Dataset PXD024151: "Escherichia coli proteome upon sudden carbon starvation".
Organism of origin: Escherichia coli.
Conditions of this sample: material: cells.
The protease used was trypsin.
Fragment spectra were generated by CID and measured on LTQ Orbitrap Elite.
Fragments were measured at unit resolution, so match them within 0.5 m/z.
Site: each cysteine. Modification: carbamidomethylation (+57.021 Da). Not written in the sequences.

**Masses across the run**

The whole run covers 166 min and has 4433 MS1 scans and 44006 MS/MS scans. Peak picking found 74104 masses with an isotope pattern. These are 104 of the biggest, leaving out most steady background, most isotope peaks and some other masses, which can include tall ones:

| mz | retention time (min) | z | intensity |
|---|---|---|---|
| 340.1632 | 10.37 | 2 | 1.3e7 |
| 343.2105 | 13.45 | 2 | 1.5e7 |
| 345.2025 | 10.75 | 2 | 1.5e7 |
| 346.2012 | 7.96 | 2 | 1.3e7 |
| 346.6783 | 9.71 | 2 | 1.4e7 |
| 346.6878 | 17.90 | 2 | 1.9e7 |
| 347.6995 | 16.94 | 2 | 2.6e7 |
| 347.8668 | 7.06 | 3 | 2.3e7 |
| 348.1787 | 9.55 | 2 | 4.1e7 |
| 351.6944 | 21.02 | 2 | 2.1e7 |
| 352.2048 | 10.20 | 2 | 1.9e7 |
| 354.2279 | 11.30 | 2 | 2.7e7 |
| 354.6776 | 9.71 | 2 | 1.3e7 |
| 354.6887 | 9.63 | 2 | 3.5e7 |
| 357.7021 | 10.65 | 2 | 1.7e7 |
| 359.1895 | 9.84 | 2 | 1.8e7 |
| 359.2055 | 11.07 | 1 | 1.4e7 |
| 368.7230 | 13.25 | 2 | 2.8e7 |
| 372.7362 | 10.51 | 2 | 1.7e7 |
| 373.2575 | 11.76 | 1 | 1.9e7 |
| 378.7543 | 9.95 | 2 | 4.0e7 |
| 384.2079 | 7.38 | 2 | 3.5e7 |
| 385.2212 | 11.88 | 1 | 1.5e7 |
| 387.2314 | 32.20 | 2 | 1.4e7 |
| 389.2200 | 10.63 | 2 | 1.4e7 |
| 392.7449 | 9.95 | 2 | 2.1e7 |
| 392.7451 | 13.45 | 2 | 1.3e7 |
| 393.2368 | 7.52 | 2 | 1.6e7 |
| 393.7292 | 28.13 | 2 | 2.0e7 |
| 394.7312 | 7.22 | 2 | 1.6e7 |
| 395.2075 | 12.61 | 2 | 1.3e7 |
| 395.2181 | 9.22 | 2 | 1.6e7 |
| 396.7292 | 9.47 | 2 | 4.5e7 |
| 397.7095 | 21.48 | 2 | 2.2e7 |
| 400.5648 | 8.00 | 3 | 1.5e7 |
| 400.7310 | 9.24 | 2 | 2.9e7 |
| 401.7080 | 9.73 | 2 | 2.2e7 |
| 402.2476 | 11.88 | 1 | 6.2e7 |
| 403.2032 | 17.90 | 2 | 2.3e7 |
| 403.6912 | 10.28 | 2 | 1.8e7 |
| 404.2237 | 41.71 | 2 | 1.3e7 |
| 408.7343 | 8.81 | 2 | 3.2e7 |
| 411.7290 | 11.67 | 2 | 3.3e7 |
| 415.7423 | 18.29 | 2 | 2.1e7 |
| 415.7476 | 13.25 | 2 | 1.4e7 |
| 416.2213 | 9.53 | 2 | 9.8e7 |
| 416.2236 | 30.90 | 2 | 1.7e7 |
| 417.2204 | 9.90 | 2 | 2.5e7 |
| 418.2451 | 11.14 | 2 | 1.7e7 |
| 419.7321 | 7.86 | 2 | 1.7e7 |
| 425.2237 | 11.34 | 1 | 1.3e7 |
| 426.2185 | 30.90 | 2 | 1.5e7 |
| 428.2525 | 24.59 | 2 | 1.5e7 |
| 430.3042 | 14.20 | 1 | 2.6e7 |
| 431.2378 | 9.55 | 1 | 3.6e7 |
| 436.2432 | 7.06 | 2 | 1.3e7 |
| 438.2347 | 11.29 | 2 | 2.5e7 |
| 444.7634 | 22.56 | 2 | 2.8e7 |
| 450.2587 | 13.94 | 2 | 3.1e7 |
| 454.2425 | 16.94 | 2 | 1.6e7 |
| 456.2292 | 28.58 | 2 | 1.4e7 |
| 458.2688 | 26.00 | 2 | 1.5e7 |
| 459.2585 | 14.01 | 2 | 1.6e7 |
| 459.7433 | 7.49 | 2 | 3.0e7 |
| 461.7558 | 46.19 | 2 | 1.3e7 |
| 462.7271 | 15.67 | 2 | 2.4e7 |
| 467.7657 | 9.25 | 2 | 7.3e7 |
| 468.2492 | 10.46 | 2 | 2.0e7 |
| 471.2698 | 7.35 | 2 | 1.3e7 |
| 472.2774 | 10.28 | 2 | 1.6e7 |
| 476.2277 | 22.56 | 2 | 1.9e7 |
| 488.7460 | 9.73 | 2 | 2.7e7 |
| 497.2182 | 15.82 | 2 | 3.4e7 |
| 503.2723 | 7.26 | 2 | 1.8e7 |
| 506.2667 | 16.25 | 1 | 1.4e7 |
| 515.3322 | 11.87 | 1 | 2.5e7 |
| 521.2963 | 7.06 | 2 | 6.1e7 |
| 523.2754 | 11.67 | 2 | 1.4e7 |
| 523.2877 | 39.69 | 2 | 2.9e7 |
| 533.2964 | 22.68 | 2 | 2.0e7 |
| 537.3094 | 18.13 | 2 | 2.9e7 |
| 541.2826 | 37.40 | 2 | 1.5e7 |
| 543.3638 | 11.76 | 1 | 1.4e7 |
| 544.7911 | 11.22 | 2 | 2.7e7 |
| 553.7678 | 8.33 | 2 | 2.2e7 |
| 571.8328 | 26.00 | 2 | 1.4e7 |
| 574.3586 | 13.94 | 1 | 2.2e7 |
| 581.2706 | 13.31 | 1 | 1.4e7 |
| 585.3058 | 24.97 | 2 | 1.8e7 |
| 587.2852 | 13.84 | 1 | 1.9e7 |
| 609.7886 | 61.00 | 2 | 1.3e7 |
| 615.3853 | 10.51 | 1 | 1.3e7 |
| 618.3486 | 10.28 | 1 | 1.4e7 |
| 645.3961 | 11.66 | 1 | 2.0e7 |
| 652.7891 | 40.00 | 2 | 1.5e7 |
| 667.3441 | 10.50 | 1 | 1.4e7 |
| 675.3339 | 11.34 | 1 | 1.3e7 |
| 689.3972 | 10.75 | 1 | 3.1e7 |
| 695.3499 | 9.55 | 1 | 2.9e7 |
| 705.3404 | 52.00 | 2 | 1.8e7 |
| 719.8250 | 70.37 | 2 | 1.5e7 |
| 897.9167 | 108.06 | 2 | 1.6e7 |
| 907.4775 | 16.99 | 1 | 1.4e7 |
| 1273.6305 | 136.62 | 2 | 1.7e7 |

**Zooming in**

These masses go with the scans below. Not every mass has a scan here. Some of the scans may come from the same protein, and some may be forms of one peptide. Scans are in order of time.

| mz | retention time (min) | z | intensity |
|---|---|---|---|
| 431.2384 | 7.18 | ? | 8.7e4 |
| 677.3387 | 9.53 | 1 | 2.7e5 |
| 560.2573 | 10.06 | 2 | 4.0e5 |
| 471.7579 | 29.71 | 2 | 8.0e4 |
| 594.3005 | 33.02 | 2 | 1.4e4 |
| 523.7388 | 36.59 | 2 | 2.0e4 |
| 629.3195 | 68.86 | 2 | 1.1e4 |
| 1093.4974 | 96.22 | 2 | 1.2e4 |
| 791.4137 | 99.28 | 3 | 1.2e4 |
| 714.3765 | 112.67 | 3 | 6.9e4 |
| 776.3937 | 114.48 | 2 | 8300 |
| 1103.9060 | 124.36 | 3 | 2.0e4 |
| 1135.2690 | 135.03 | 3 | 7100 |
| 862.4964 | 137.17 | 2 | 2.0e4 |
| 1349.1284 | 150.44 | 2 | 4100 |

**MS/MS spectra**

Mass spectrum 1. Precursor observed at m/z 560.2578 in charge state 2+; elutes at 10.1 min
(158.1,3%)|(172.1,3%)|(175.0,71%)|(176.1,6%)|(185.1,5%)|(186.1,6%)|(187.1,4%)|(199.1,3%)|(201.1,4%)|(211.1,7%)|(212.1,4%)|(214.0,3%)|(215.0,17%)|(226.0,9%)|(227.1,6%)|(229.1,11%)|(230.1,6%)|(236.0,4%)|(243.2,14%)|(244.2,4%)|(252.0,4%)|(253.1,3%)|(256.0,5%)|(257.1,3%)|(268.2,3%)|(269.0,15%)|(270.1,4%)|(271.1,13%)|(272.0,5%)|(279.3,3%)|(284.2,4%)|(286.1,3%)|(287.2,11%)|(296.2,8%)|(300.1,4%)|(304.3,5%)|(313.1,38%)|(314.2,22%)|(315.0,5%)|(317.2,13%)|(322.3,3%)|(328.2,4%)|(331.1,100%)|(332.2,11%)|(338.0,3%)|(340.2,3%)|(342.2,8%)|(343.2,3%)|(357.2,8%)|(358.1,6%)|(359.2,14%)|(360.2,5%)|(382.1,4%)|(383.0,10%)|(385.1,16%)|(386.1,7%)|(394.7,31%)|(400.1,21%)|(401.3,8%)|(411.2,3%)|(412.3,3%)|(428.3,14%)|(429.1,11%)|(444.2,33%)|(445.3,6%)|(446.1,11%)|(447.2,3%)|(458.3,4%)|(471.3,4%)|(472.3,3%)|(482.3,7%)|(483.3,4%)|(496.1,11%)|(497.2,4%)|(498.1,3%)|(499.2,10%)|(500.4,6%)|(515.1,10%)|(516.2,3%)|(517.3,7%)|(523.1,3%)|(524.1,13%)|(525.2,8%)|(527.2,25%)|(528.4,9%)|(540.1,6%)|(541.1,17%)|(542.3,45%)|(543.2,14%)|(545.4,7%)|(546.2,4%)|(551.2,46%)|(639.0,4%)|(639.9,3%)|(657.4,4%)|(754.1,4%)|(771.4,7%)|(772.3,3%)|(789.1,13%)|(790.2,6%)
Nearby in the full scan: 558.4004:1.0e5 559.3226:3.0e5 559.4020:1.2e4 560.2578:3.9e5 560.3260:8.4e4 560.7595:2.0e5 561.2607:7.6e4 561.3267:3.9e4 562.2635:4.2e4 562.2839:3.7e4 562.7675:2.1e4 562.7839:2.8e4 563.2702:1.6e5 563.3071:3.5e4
Labelled peaks: 175.0 [y1], 313.1 [y2-18], 331.1 [y2], 394.7 [y6^2+], 446.1 [y3 or b4], 527.2 [b5-18], 551.2 [precursor-18^2+], 789.1 [b7], 790.2 [b7 iso1]
Proposed peptides:
1) ESDNVEDRR [0.99]
Protein: Uncharacterized protein YpfJ (ypfJ, P64431)

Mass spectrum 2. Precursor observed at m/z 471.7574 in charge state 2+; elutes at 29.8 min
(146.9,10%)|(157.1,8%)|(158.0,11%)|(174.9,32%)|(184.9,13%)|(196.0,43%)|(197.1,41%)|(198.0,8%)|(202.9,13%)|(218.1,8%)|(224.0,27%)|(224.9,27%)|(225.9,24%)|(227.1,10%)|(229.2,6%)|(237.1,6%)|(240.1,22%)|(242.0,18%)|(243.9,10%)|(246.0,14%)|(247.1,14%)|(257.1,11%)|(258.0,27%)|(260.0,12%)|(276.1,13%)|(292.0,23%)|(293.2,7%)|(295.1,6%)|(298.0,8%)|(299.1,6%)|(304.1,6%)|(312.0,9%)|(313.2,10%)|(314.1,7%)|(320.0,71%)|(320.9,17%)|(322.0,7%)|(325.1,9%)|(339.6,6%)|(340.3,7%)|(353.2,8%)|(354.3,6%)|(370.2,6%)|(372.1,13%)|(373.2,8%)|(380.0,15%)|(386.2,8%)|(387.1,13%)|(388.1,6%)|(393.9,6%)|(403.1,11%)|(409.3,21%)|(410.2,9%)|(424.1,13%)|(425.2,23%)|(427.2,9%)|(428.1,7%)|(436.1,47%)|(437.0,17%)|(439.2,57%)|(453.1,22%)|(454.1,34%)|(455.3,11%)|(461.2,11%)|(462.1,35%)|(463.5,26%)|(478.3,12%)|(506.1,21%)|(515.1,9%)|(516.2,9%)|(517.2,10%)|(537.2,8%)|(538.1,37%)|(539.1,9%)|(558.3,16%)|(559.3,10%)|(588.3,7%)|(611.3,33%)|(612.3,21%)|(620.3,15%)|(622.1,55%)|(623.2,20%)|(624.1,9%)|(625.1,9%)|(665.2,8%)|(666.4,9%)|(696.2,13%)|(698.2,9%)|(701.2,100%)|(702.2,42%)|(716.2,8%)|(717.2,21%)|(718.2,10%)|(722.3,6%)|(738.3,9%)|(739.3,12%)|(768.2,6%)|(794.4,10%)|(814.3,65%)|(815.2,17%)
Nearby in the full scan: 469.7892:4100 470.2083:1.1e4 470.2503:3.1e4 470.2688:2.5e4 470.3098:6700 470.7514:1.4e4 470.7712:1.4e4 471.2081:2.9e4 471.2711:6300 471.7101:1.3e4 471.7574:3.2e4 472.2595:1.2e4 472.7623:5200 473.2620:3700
Labelled peaks: 158.0 [y1-17], 174.9 [y1], 242.0 [b2], 246.0 [y2], 387.1 [b3-18], 409.3 [y3], 516.2 [b4-18], 517.2 [b4-17], 538.1 [y4], 539.1 [y4 iso1], 701.2 [y5], 702.2 [y5 iso1], 768.2 [b6], 814.3 [y6], 815.2 [y6 iso1]
Proposed peptides:
1) KLYEYAR [0.99]
Protein: tRNA pseudouridine synthase B (truB, P60342)

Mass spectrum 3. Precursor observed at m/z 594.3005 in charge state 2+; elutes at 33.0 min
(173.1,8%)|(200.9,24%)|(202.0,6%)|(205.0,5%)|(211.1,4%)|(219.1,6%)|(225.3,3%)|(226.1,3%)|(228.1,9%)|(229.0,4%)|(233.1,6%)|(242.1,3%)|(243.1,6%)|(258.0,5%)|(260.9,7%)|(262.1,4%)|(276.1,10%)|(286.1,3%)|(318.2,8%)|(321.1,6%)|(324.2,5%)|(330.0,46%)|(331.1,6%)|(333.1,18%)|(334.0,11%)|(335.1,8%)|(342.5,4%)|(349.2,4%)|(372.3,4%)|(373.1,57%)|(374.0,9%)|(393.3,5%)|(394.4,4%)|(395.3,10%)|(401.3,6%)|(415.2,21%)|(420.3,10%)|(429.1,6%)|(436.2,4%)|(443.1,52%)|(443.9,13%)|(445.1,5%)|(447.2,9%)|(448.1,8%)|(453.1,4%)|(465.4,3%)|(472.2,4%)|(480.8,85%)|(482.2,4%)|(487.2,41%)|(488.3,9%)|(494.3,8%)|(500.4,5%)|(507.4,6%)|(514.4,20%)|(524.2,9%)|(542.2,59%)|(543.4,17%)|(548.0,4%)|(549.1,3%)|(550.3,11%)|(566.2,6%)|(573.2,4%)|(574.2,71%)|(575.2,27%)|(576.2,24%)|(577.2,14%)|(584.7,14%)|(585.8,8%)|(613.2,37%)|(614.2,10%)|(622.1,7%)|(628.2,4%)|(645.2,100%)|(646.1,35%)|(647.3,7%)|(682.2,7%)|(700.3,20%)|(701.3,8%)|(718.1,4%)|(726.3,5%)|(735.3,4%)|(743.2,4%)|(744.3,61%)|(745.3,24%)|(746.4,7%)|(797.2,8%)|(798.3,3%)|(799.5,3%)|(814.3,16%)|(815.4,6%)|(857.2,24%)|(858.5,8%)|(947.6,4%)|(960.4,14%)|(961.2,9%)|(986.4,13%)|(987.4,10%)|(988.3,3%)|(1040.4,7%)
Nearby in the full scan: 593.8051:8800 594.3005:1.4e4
Labelled peaks: 173.1 [a2], 200.9 [b2], 258.0 [y2-18], 276.1 [y2], 330.0 [b3], 373.1 [y3], 374.0 [y3 iso1], 420.3 [y8-18^2+], 443.1 [b4], 443.9 [b4 iso1], 487.2 [y4], 488.3 [y4 iso1], 524.2 [b5-18], 542.2 [b5], 574.2 [y5], 575.2 [y5 iso1], 584.7 [precursor-18^2+], 613.2 [b6], 614.2 [b6 iso1], 628.2 [y6-17], 645.2 [y6], 646.1 [y6 iso1], 682.2 [b7-18], 700.3 [b7], 701.3 [b7 iso1], 726.3 [y7-18], 744.3 [y7], 745.3 [y7 iso1], 797.2 [b8-17], 798.3 [b8-17 iso1], 814.3 [b8], 815.4 [b8 iso1], 857.2 [y8], 986.4 [y9], 987.4 [y9 iso1], 1040.4 [b10]
Proposed peptides:
1) AEEIVASNPEK as its M+1 isotope [0.90]
Protein: Cysteine synthase A (cysK, P0ABK6)

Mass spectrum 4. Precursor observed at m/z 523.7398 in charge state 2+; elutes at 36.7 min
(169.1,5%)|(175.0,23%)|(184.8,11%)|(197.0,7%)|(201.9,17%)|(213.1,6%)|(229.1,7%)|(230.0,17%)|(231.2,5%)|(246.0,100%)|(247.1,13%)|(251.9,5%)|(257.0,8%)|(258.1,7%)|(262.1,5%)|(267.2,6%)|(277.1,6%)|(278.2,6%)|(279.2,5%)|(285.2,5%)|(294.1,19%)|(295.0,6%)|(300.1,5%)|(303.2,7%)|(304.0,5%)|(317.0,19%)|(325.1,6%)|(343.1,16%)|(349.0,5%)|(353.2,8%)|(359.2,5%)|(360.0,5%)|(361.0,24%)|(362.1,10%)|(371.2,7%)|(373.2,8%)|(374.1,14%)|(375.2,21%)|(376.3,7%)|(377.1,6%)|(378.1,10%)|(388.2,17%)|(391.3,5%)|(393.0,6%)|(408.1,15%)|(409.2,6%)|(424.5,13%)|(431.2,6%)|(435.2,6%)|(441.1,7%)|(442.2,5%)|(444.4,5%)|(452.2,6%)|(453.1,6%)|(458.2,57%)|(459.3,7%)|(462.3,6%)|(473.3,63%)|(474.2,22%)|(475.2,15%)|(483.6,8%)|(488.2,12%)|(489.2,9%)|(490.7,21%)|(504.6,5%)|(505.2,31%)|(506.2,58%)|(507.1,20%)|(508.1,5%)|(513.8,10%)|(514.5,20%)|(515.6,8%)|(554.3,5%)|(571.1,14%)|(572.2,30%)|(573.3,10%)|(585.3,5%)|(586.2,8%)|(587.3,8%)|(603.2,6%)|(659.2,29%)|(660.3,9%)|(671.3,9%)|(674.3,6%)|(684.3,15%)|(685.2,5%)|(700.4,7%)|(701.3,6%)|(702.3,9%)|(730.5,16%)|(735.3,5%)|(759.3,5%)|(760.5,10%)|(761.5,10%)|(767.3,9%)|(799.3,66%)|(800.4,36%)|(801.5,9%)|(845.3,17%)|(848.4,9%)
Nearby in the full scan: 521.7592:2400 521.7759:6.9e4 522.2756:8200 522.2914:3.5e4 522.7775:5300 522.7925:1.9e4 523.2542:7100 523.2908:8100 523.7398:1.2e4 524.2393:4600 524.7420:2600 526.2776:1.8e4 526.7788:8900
Labelled peaks: 175.0 [y1], 201.9 [b2], 300.1 [b3-17], 317.0 [b3], 343.1 [y2-18], 361.0 [y2], 388.2 [b4], 441.1 [y3-17], 458.2 [y3], 459.3 [y3 iso1], 571.1 [b6-18], 572.2 [y4], 573.3 [y4 iso1], 659.2 [y5], 660.3 [y5 iso1], 845.3 [y7]
Proposed peptides:
1) SNDASNPWR [0.99]
Protein: Probable bifunctional chitinase/lysozyme (chiA, P13656)

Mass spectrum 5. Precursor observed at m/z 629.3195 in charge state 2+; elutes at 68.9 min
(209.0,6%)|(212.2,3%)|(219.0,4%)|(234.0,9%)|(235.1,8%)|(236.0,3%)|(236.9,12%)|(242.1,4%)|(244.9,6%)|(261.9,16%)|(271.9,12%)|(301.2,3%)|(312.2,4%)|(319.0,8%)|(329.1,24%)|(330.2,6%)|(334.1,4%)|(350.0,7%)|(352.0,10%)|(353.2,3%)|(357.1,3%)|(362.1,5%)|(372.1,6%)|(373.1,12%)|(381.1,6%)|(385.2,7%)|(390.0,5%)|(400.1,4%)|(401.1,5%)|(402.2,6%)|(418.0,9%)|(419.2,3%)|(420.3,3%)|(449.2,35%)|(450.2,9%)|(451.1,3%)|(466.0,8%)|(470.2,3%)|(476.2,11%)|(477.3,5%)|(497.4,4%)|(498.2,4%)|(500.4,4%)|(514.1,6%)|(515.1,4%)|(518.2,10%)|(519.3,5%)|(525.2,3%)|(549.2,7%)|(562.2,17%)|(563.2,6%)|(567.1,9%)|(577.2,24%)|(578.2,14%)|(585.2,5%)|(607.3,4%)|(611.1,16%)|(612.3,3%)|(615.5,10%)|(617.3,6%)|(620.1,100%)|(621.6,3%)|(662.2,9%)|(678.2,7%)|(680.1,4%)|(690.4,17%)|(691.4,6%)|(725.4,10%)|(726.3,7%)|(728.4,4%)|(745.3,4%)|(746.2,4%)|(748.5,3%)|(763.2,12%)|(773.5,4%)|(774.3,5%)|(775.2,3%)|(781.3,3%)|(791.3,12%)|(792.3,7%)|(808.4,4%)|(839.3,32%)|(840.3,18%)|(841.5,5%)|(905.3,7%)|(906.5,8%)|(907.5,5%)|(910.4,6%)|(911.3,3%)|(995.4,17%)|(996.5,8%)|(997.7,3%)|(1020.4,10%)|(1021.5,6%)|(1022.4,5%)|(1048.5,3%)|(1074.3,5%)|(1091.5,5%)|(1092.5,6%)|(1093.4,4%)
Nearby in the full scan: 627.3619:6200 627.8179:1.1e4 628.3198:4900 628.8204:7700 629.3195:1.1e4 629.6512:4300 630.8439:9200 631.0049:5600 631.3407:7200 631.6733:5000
Labelled peaks: 234.0 [y2 or a2], 244.9 [b2-17], 261.9 [b2], 301.2 [b3-18], 319.0 [b3], 362.1 [y3], 390.0 [a4], 400.1 [b4-18], 401.1 [b4-17], 418.0 [b4], 419.2 [b4 iso1], 449.2 [y4], 450.2 [y4 iso1], 514.1 [b5-18], 562.2 [y5], 563.2 [y5 iso1], 620.1 [precursor-18^2+], 678.2 [b6-17], 725.4 [y6], 791.3 [b7-17], 792.3 [b7-17 iso1], 808.4 [b7], 839.3 [y7], 840.3 [y7 iso1], 995.4 [y9], 996.5 [y9 iso1], 1091.5 [y10-18]
Proposed peptides:
1) FNGVNYISQSK as its M+1 isotope [0.99]
Protein: Probable bifunctional chitinase/lysozyme (chiA, P13656)

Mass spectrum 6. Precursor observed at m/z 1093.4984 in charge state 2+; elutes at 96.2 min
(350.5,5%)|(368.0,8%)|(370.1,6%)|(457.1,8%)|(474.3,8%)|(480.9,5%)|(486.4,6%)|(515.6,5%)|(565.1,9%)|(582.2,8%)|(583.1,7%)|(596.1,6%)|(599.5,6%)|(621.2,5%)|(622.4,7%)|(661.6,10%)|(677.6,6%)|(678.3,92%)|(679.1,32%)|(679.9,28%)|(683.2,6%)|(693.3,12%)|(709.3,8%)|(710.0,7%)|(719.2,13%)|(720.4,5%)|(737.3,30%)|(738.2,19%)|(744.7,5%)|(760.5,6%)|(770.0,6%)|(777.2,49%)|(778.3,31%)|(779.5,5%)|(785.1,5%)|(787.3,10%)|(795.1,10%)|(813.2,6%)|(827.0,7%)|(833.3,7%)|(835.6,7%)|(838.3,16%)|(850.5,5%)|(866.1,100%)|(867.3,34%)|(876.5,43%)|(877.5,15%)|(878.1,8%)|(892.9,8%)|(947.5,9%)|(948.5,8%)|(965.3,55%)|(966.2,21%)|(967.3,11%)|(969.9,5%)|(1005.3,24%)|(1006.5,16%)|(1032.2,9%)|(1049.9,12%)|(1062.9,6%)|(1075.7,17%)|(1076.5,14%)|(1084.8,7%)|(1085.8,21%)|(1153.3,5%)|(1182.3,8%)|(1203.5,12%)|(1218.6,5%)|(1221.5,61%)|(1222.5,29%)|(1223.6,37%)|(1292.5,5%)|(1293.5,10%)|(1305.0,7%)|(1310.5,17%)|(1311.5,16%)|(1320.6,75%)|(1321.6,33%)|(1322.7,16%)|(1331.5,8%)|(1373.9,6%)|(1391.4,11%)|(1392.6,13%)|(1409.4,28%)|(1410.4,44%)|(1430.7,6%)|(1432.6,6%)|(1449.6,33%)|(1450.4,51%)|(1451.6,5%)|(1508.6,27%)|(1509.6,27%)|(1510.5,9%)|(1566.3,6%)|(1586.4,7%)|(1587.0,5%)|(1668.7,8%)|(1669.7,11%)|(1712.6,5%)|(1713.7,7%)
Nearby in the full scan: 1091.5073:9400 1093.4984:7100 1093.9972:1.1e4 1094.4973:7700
Labelled peaks: 370.1 [b4], 457.1 [y4-17], 474.3 [y4], 582.2 [b6-18], 621.2 [y5], 678.3 [y6], 679.1 [y6 iso1], 709.3 [a7], 719.2 [b7-18], 720.4 [b7-18 iso1], 737.3 [b7], 738.2 [b7 iso1], 777.2 [y7], 778.3 [y7 iso1], 838.3 [a8], 866.1 [b8], 867.3 [b8 iso1], 876.5 [y8], 877.5 [y8 iso1], 947.5 [b9-18], 965.3 [b9], 966.2 [b9 iso1], 1005.3 [y9], 1153.3 [a11], 1203.5 [y11-18], 1221.5 [y11], 1222.5 [y11 iso1], 1292.5 [b12-18], 1293.5 [b12-17], 1310.5 [b12], 1311.5 [b12 iso1], 1320.6 [y12], 1321.6 [y12 iso1], 1391.4 [b13-18], 1392.6 [b13-17], 1409.4 [b13], 1432.6 [y13-17], 1449.6 [y13], 1508.6 [b14], 1509.6 [b14 iso1], 1669.7 [y15-18], 1712.6 [b16]
Proposed peptides:
1) (-17.03)-QNGSETHEVESEVVGFNGQR [0.99]
Protein: Flagellum-specific ATP synthase (fliI, P52612)

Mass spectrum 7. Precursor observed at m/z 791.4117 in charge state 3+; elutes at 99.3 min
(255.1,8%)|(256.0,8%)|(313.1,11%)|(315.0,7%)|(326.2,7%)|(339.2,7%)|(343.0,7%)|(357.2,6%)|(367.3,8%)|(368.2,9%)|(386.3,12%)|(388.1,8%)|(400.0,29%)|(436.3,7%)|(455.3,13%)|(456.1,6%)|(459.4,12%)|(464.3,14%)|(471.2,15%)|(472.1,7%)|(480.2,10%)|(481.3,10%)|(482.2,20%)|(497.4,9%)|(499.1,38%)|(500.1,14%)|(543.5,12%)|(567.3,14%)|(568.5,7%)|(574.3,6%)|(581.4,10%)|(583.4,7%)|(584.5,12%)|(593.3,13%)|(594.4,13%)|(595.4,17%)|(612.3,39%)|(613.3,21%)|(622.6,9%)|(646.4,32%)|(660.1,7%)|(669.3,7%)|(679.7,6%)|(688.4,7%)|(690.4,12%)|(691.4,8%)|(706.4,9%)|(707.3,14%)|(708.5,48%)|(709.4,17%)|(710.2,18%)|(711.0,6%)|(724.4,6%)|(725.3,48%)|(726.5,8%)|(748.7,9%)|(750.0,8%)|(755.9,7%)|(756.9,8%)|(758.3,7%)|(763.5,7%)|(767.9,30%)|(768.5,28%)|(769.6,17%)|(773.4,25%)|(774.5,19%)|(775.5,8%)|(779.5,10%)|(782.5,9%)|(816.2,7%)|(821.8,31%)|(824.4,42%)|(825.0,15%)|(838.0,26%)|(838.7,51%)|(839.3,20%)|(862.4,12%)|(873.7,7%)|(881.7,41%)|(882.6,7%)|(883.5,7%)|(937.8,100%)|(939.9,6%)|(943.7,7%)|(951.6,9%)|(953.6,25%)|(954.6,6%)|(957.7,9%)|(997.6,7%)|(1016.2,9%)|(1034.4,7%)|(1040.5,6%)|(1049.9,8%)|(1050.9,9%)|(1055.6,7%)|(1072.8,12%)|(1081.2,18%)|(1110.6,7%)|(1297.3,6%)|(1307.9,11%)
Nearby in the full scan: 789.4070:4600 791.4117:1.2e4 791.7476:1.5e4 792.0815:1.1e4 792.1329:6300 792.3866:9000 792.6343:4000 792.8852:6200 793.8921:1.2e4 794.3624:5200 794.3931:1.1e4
Labelled peaks: 315.0 [a3], 343.0 [b3], 400.0 [b4], 459.4 [y4], 471.2 [a5], 499.1 [b5], 500.1 [b5 iso1], 574.3 [y5], 612.3 [b6], 613.3 [b6 iso1], 646.4 [y12^2+], 688.4 [y6], 707.3 [b7-18], 710.2 [y13^2+], 725.3 [b7], 726.5 [b7 iso1], 755.9 [b14^2+], 758.3 [y7-17], 767.9 [y14^2+], 824.4 [y15^2+], 862.4 [y8], 937.8 [y17^2+], 953.6 [b9], 954.6 [b9 iso1], 957.7 [b18^2+], 1049.9 [b20^2+], 1072.8 [y20^2+]
Proposed peptides:
1) DINGVLLLDKPQGM(+15.99)SSNDALQK [0.99]
Protein: tRNA pseudouridine synthase B (truB, P60342)

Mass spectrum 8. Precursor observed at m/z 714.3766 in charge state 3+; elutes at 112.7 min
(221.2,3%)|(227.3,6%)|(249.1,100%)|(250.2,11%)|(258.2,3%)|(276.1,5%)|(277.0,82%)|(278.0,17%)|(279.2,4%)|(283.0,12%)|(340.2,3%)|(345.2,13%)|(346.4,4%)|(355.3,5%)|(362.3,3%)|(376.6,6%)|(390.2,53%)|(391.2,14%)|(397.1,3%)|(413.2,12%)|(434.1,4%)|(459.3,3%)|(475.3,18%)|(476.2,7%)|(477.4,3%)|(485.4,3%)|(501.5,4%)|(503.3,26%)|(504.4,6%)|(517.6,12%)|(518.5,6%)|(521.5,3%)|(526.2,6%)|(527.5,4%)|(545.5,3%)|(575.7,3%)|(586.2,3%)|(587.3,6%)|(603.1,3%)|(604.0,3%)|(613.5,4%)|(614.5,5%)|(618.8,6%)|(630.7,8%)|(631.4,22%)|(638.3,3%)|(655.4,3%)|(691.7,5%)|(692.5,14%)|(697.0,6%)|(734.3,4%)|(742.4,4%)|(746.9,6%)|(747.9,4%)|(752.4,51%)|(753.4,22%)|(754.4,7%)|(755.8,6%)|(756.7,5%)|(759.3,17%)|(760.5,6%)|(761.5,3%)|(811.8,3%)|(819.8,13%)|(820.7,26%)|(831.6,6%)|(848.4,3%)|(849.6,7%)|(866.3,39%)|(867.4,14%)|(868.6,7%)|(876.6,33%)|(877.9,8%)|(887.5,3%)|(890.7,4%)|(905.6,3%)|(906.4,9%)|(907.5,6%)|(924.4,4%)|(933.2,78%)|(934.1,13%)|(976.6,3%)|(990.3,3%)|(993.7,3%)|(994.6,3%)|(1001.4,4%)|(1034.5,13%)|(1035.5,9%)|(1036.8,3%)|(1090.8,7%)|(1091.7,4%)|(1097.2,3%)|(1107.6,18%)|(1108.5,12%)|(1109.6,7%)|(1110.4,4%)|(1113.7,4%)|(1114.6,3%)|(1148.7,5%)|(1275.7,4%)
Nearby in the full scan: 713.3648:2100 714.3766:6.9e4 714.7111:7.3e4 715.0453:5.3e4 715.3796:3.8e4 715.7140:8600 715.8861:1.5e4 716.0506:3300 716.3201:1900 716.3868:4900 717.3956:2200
Labelled peaks: 249.1 [a2], 276.1 [y2], 277.0 [b2], 362.3 [a3], 390.2 [b3], 391.2 [b3 iso1], 413.2 [y3], 475.3 [a4], 503.3 [b4], 504.4 [b4 iso1], 517.6 [y9^2+], 526.2 [y4], 631.4 [b5], 655.4 [y5], 742.4 [b6-17], 752.4 [y6], 753.4 [y6 iso1], 759.3 [b6], 760.5 [b6 iso1], 819.8 [y14^2+], 848.4 [y7-18], 866.3 [y7], 867.4 [y7 iso1], 876.6 [y15^2+], 906.4 [b7], 907.5 [b7 iso1], 933.2 [y16^2+], 993.7 [b8], 1034.5 [y9], 1035.5 [y9 iso1], 1107.6 [b9], 1108.5 [b9 iso1], 1275.7 [b11]
Proposed peptides:
1) YLLLQQFSNPANPEIHEK [0.99]
Protein: Cysteine synthase A (cysK, P0ABK6)

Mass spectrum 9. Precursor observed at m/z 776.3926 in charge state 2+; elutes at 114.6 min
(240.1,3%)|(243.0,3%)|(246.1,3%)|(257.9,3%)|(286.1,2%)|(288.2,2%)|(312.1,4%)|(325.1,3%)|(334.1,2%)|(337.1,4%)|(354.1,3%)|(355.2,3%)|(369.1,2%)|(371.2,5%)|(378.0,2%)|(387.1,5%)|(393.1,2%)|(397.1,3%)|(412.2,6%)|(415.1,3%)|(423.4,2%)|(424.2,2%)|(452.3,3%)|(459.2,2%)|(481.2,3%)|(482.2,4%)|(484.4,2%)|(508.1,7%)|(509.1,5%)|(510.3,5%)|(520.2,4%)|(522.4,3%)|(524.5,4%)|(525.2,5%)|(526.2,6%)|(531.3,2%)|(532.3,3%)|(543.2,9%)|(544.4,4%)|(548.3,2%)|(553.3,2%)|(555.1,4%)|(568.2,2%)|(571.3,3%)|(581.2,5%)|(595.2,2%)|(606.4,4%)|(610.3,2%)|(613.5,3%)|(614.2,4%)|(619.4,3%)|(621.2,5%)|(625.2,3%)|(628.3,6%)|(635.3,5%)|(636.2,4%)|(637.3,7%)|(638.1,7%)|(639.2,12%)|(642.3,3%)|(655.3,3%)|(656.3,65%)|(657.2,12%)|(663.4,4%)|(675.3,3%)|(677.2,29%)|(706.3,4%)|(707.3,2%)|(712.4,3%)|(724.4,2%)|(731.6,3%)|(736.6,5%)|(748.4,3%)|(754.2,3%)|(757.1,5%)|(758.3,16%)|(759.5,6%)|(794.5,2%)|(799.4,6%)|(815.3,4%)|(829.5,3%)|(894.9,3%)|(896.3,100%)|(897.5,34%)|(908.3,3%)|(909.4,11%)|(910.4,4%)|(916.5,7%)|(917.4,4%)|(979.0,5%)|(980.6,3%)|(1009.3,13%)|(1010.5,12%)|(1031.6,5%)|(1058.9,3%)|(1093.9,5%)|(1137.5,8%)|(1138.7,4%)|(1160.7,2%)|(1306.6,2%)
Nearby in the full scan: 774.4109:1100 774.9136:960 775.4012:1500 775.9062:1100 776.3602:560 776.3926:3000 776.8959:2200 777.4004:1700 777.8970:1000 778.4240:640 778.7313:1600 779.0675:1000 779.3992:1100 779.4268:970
Labelled peaks: 286.1 [b3], 387.1 [a4], 397.1 [b4-18], 415.1 [b4], 525.2 [b5-18], 526.2 [b5-17], 543.2 [b5], 581.2 [y5], 628.3 [a6], 639.2 [b6-17], 656.3 [b6], 657.2 [b6 iso1], 712.4 [y6], 799.4 [y7], 896.3 [y8], 897.5 [y8 iso1], 1009.3 [y9], 1137.5 [y10]
Proposed peptides:
1) GDIEQIPSMYSALK [0.99]
Protein: tRNA pseudouridine synthase B (truB, P60342)

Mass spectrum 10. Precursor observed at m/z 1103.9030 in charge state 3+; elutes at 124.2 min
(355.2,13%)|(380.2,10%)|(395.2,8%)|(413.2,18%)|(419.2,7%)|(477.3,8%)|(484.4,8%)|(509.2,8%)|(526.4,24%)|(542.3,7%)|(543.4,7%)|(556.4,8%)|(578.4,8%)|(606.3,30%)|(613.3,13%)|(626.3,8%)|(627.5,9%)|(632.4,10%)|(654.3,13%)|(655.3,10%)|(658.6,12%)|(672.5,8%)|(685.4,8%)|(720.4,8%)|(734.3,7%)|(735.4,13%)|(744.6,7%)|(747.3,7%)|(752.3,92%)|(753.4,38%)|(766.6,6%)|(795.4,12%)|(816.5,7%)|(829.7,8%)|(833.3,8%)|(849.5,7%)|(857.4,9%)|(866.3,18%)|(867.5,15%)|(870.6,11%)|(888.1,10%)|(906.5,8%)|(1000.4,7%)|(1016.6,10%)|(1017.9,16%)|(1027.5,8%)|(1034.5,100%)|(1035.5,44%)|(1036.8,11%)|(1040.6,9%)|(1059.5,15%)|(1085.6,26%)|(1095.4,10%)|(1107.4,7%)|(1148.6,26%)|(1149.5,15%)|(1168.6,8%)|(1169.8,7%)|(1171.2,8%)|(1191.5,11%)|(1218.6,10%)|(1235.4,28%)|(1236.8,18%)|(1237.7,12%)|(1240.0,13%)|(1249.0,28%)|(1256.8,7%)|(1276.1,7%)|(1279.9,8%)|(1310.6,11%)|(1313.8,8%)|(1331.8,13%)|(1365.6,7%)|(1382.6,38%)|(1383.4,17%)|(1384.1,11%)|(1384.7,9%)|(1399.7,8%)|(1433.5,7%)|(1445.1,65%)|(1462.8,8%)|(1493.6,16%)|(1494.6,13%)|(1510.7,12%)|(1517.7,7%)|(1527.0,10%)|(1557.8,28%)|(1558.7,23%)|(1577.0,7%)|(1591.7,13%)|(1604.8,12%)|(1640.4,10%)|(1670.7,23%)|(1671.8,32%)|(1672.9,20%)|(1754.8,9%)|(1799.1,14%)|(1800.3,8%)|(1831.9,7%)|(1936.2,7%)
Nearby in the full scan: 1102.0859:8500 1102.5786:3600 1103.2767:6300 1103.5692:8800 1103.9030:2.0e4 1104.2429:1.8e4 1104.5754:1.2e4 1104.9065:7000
Labelled peaks: 395.2 [y3-18], 413.2 [y3], 509.2 [y4-17], 526.4 [y4], 542.3 [b5], 613.3 [b6], 734.3 [y6-18], 735.4 [y6-17], 752.3 [y6], 753.4 [y6 iso1], 849.5 [y7-17], 866.3 [y7], 870.6 [y22^3+], 1034.5 [y9], 1035.5 [y9 iso1], 1040.6 [b10], 1148.6 [y10], 1149.5 [y10 iso1], 1168.6 [b11], 1218.6 [y11-17], 1235.4 [y11], 1331.8 [b12], 1365.6 [y12-17], 1382.6 [y12], 1383.4 [b25-18^2+], 1384.1 [y24^2+], 1493.6 [y13-17], 1494.6 [y13-17 iso1], 1510.7 [y13], 1557.8 [b14], 1558.7 [b14 iso1], 1799.1 [b16]
Proposed peptides:
1) AEEIVASNPEKYLLLQQFSNPANPEIHEK as its M+1 isotope [0.60]
2) AEEIVASNPEKYLLLQ(+0.98)QFSNPANPEIHEK [0.10]
3) AEEIVASNPEKYLLLQQFSN(+0.98)PANPEIHEK [0.05]
4) AEEIVASNPEKYLLLQQ(+0.98)FSNPANPEIHEK [0.05]
5) something else [0.20]
Protein: Cysteine synthase A (cysK, P0ABK6)

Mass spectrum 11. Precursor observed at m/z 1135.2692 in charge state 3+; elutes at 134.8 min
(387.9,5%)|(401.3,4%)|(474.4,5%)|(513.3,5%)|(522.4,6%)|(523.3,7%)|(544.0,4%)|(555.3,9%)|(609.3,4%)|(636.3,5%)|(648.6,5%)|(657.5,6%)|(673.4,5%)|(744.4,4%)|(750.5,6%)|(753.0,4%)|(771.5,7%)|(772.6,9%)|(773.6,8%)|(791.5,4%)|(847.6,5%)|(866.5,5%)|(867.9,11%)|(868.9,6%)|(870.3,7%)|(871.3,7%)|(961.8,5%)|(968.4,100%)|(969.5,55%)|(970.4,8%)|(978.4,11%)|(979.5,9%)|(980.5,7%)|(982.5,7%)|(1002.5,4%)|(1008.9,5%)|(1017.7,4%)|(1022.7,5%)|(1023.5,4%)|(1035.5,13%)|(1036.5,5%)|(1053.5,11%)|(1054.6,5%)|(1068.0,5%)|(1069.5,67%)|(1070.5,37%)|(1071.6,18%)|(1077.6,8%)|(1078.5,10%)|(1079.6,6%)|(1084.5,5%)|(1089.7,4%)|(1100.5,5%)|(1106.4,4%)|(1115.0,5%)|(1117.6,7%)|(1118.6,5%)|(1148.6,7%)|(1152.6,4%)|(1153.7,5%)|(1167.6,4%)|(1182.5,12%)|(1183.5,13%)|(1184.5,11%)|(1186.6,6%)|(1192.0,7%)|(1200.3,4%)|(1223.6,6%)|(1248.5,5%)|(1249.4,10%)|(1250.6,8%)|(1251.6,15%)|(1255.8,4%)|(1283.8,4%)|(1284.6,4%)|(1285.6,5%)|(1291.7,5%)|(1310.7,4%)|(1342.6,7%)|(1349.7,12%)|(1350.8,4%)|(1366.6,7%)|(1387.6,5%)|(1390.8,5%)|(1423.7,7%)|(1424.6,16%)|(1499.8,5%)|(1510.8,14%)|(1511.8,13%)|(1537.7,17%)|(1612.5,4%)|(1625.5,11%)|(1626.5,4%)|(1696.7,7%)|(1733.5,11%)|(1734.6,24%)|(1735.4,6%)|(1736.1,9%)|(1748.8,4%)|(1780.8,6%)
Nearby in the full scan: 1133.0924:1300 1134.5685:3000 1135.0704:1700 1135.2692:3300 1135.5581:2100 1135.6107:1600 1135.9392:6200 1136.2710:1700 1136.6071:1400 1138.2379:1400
Labelled peaks: 513.3 [y4], 609.3 [y5-18], 968.4 [y8], 969.5 [y8 iso1], 978.4 [y28^3+], 982.5 [b10], 1069.5 [y9], 1070.5 [y9 iso1], 1078.5 [y20^2+], 1152.6 [b12], 1182.5 [y10], 1183.5 [y22^2+], 1249.4 [b13], 1250.6 [b13 iso1], 1349.7 [y12-17], 1350.8 [y12-17 iso1], 1366.6 [y12], 1423.7 [y13], 1510.8 [y29^2+]
Proposed peptides:
1) VLDGSGKPLDGLPSPDTTETGALITPPFNPLQR [0.99]
Protein: Flagellum-specific ATP synthase (fliI, P52612)

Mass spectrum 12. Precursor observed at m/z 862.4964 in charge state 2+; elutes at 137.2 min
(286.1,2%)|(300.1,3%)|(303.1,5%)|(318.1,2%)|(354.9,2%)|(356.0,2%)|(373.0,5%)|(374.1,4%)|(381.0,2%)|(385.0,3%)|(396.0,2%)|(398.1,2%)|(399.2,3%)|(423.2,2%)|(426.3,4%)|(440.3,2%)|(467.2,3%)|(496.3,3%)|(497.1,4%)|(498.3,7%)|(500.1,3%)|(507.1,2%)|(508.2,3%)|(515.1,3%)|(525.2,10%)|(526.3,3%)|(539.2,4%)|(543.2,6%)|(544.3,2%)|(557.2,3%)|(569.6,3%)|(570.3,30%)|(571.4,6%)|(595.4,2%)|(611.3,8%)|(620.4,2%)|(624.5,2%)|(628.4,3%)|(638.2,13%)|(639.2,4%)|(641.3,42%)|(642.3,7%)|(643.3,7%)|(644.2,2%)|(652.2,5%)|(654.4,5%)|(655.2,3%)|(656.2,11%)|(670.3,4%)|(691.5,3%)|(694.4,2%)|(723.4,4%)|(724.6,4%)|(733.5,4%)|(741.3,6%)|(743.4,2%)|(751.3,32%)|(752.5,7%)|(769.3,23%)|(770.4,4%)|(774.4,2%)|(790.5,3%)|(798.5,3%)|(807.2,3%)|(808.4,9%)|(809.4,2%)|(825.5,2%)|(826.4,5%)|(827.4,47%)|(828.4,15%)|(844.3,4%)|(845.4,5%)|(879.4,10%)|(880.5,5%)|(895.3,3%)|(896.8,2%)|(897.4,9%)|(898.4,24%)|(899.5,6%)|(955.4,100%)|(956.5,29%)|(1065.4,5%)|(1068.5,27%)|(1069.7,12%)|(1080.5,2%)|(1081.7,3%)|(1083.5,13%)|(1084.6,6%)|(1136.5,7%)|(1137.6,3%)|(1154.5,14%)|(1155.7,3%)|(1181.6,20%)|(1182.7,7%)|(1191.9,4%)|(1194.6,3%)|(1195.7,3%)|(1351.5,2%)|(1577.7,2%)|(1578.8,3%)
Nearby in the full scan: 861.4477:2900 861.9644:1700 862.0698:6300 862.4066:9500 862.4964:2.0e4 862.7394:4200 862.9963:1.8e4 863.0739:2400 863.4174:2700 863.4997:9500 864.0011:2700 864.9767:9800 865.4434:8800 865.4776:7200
Labelled peaks: 286.1 [y3-17], 303.1 [y3], 374.1 [y4], 525.2 [b6-18], 526.3 [b6-18 iso1], 543.2 [b6], 544.3 [b6 iso1], 570.3 [y6], 571.4 [y6 iso1], 628.4 [a7], 638.2 [b7-18], 639.2 [b7-18 iso1], 641.3 [y7], 642.3 [y7 iso1], 656.2 [b7], 741.3 [a8], 751.3 [b8-18], 752.5 [b8-18 iso1], 769.3 [b8], 770.4 [b8 iso1], 808.4 [b9-18], 826.4 [b9], 827.4 [y8], 828.4 [y8 iso1], 879.4 [b10-18], 897.4 [b10], 898.4 [y9], 899.5 [y9 iso1], 955.4 [y10], 956.5 [y10 iso1], 1065.4 [b11-18], 1068.5 [y11], 1083.5 [b11], 1084.6 [b11 iso1], 1136.5 [b12-18], 1137.6 [b12-18 iso1], 1154.5 [b12], 1155.7 [b12 iso1], 1181.6 [y12], 1182.7 [y12 iso1], 1577.7 [b17]
Proposed peptides:
1) VGTDGILLGAWAPVAGVK [0.99]
Protein: tRNA1(Val) (adenine(37)-N6)-methyltransferase (yfiC, Q8XA22)

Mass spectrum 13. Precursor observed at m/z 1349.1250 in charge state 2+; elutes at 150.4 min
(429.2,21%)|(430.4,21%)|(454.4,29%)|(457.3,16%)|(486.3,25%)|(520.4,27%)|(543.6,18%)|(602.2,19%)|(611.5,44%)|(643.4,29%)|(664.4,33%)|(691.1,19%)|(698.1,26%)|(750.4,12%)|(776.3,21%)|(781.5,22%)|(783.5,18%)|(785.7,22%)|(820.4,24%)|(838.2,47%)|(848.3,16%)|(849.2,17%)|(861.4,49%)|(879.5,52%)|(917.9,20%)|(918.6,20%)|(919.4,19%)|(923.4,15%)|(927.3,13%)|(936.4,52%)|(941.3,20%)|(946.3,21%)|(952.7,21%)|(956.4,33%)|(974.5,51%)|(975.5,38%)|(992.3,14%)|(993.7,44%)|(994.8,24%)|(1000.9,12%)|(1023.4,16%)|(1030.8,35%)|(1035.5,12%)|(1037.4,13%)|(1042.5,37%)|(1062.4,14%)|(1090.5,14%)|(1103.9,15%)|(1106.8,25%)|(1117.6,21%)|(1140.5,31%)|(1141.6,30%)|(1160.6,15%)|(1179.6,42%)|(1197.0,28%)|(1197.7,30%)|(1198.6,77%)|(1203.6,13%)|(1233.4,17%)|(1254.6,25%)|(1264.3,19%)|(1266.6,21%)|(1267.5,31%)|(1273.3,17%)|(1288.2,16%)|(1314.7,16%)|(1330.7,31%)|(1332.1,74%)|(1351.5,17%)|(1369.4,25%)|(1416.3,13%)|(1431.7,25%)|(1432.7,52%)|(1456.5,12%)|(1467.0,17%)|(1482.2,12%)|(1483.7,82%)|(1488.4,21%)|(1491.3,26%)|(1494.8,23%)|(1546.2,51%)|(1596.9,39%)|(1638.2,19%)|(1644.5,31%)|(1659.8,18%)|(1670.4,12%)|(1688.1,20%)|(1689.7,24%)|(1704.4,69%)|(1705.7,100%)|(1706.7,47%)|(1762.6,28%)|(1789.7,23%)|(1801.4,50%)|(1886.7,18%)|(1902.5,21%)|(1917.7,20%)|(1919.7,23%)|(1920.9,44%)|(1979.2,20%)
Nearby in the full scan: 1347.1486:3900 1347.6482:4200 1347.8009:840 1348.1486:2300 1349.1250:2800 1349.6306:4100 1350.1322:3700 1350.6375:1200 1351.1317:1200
Labelled peaks: 486.3 [b5], 520.4 [y4], 664.4 [y6], 750.4 [a7], 861.4 [b8-18], 879.5 [y8 or b8], 918.6 [y9-18], 936.4 [y9], 974.5 [b9-18], 975.5 [b9-18 iso1], 992.3 [b9], 993.7 [y10], 994.8 [y10 iso1], 1042.5 [y19^2+], 1106.8 [y20^2+], 1140.5 [y11], 1197.7 [y12], 1266.6 [b11], 1431.7 [y14], 1705.7 [y16], 1706.7 [y16 iso1], 1919.7 [b18]
Proposed peptides:
1) (-17.03)-QVSGMEYTLCNSFGFGGTNGSLIFK [0.99]
Protein: 3-oxoacyl-[acyl-carrier-protein] synthase 2 (fabF, P0AAI7)

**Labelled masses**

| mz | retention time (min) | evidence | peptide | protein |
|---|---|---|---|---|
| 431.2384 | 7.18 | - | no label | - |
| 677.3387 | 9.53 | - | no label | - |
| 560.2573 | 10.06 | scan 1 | ESDNVEDRR | ypfJ |
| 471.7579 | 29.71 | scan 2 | KLYEYAR | truB |
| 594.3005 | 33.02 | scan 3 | AEEIVASNPEK as its M+1 isotope | cysK |
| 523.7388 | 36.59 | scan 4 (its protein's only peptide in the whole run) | SNDASNPWR | chiA (rests on one peptide) |
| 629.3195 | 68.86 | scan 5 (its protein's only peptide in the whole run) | FNGVNYISQSK as its M+1 isotope | chiA (rests on one peptide) |
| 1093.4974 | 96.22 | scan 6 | (-17.03)-QNGSETHEVESEVVGFNGQR | fliI |
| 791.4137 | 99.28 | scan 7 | DINGVLLLDKPQGM(+15.99)SSNDALQK | truB |
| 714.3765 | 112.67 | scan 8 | YLLLQQFSNPANPEIHEK | cysK |
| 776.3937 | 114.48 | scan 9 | GDIEQIPSMYSALK | truB |
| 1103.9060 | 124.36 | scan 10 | AEEIVASNPEKYLLLQQFSNPANPEIHEK as its M+1 isotope (modification uncertain) | cysK |
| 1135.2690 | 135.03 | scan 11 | VLDGSGKPLDGLPSPDTTETGALITPPFNPLQR | fliI |
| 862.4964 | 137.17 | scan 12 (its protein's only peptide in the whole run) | VGTDGILLGAWAPVAGVK | yfiC (rests on one peptide) |
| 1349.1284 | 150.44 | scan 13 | (-17.03)-QVSGMEYTLCNSFGFGGTNGSLIFK | fabF |

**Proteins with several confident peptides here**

- Scans 2, 7 and 9: 3 peptides of tRNA pseudouridine synthase B (truB, P60342). These scans cover residues 10-31, 117-130 and 135-141 of its 314 residues.
- Scans 3, 8 and 10: 3 peptides of Cysteine synthase A (cysK, P0ABK6). These scans cover residues 127-155 of its 323 residues.
- Scans 4 and 5: 2 peptides of Probable bifunctional chitinase/lysozyme (chiA, P13656). These scans cover residues 166-174 and 542-552 of its 897 residues.
- Scans 6 and 11: 2 peptides of Flagellum-specific ATP synthase (fliI, P52612). These scans cover residues 57-76 and 120-152 of its 457 residues.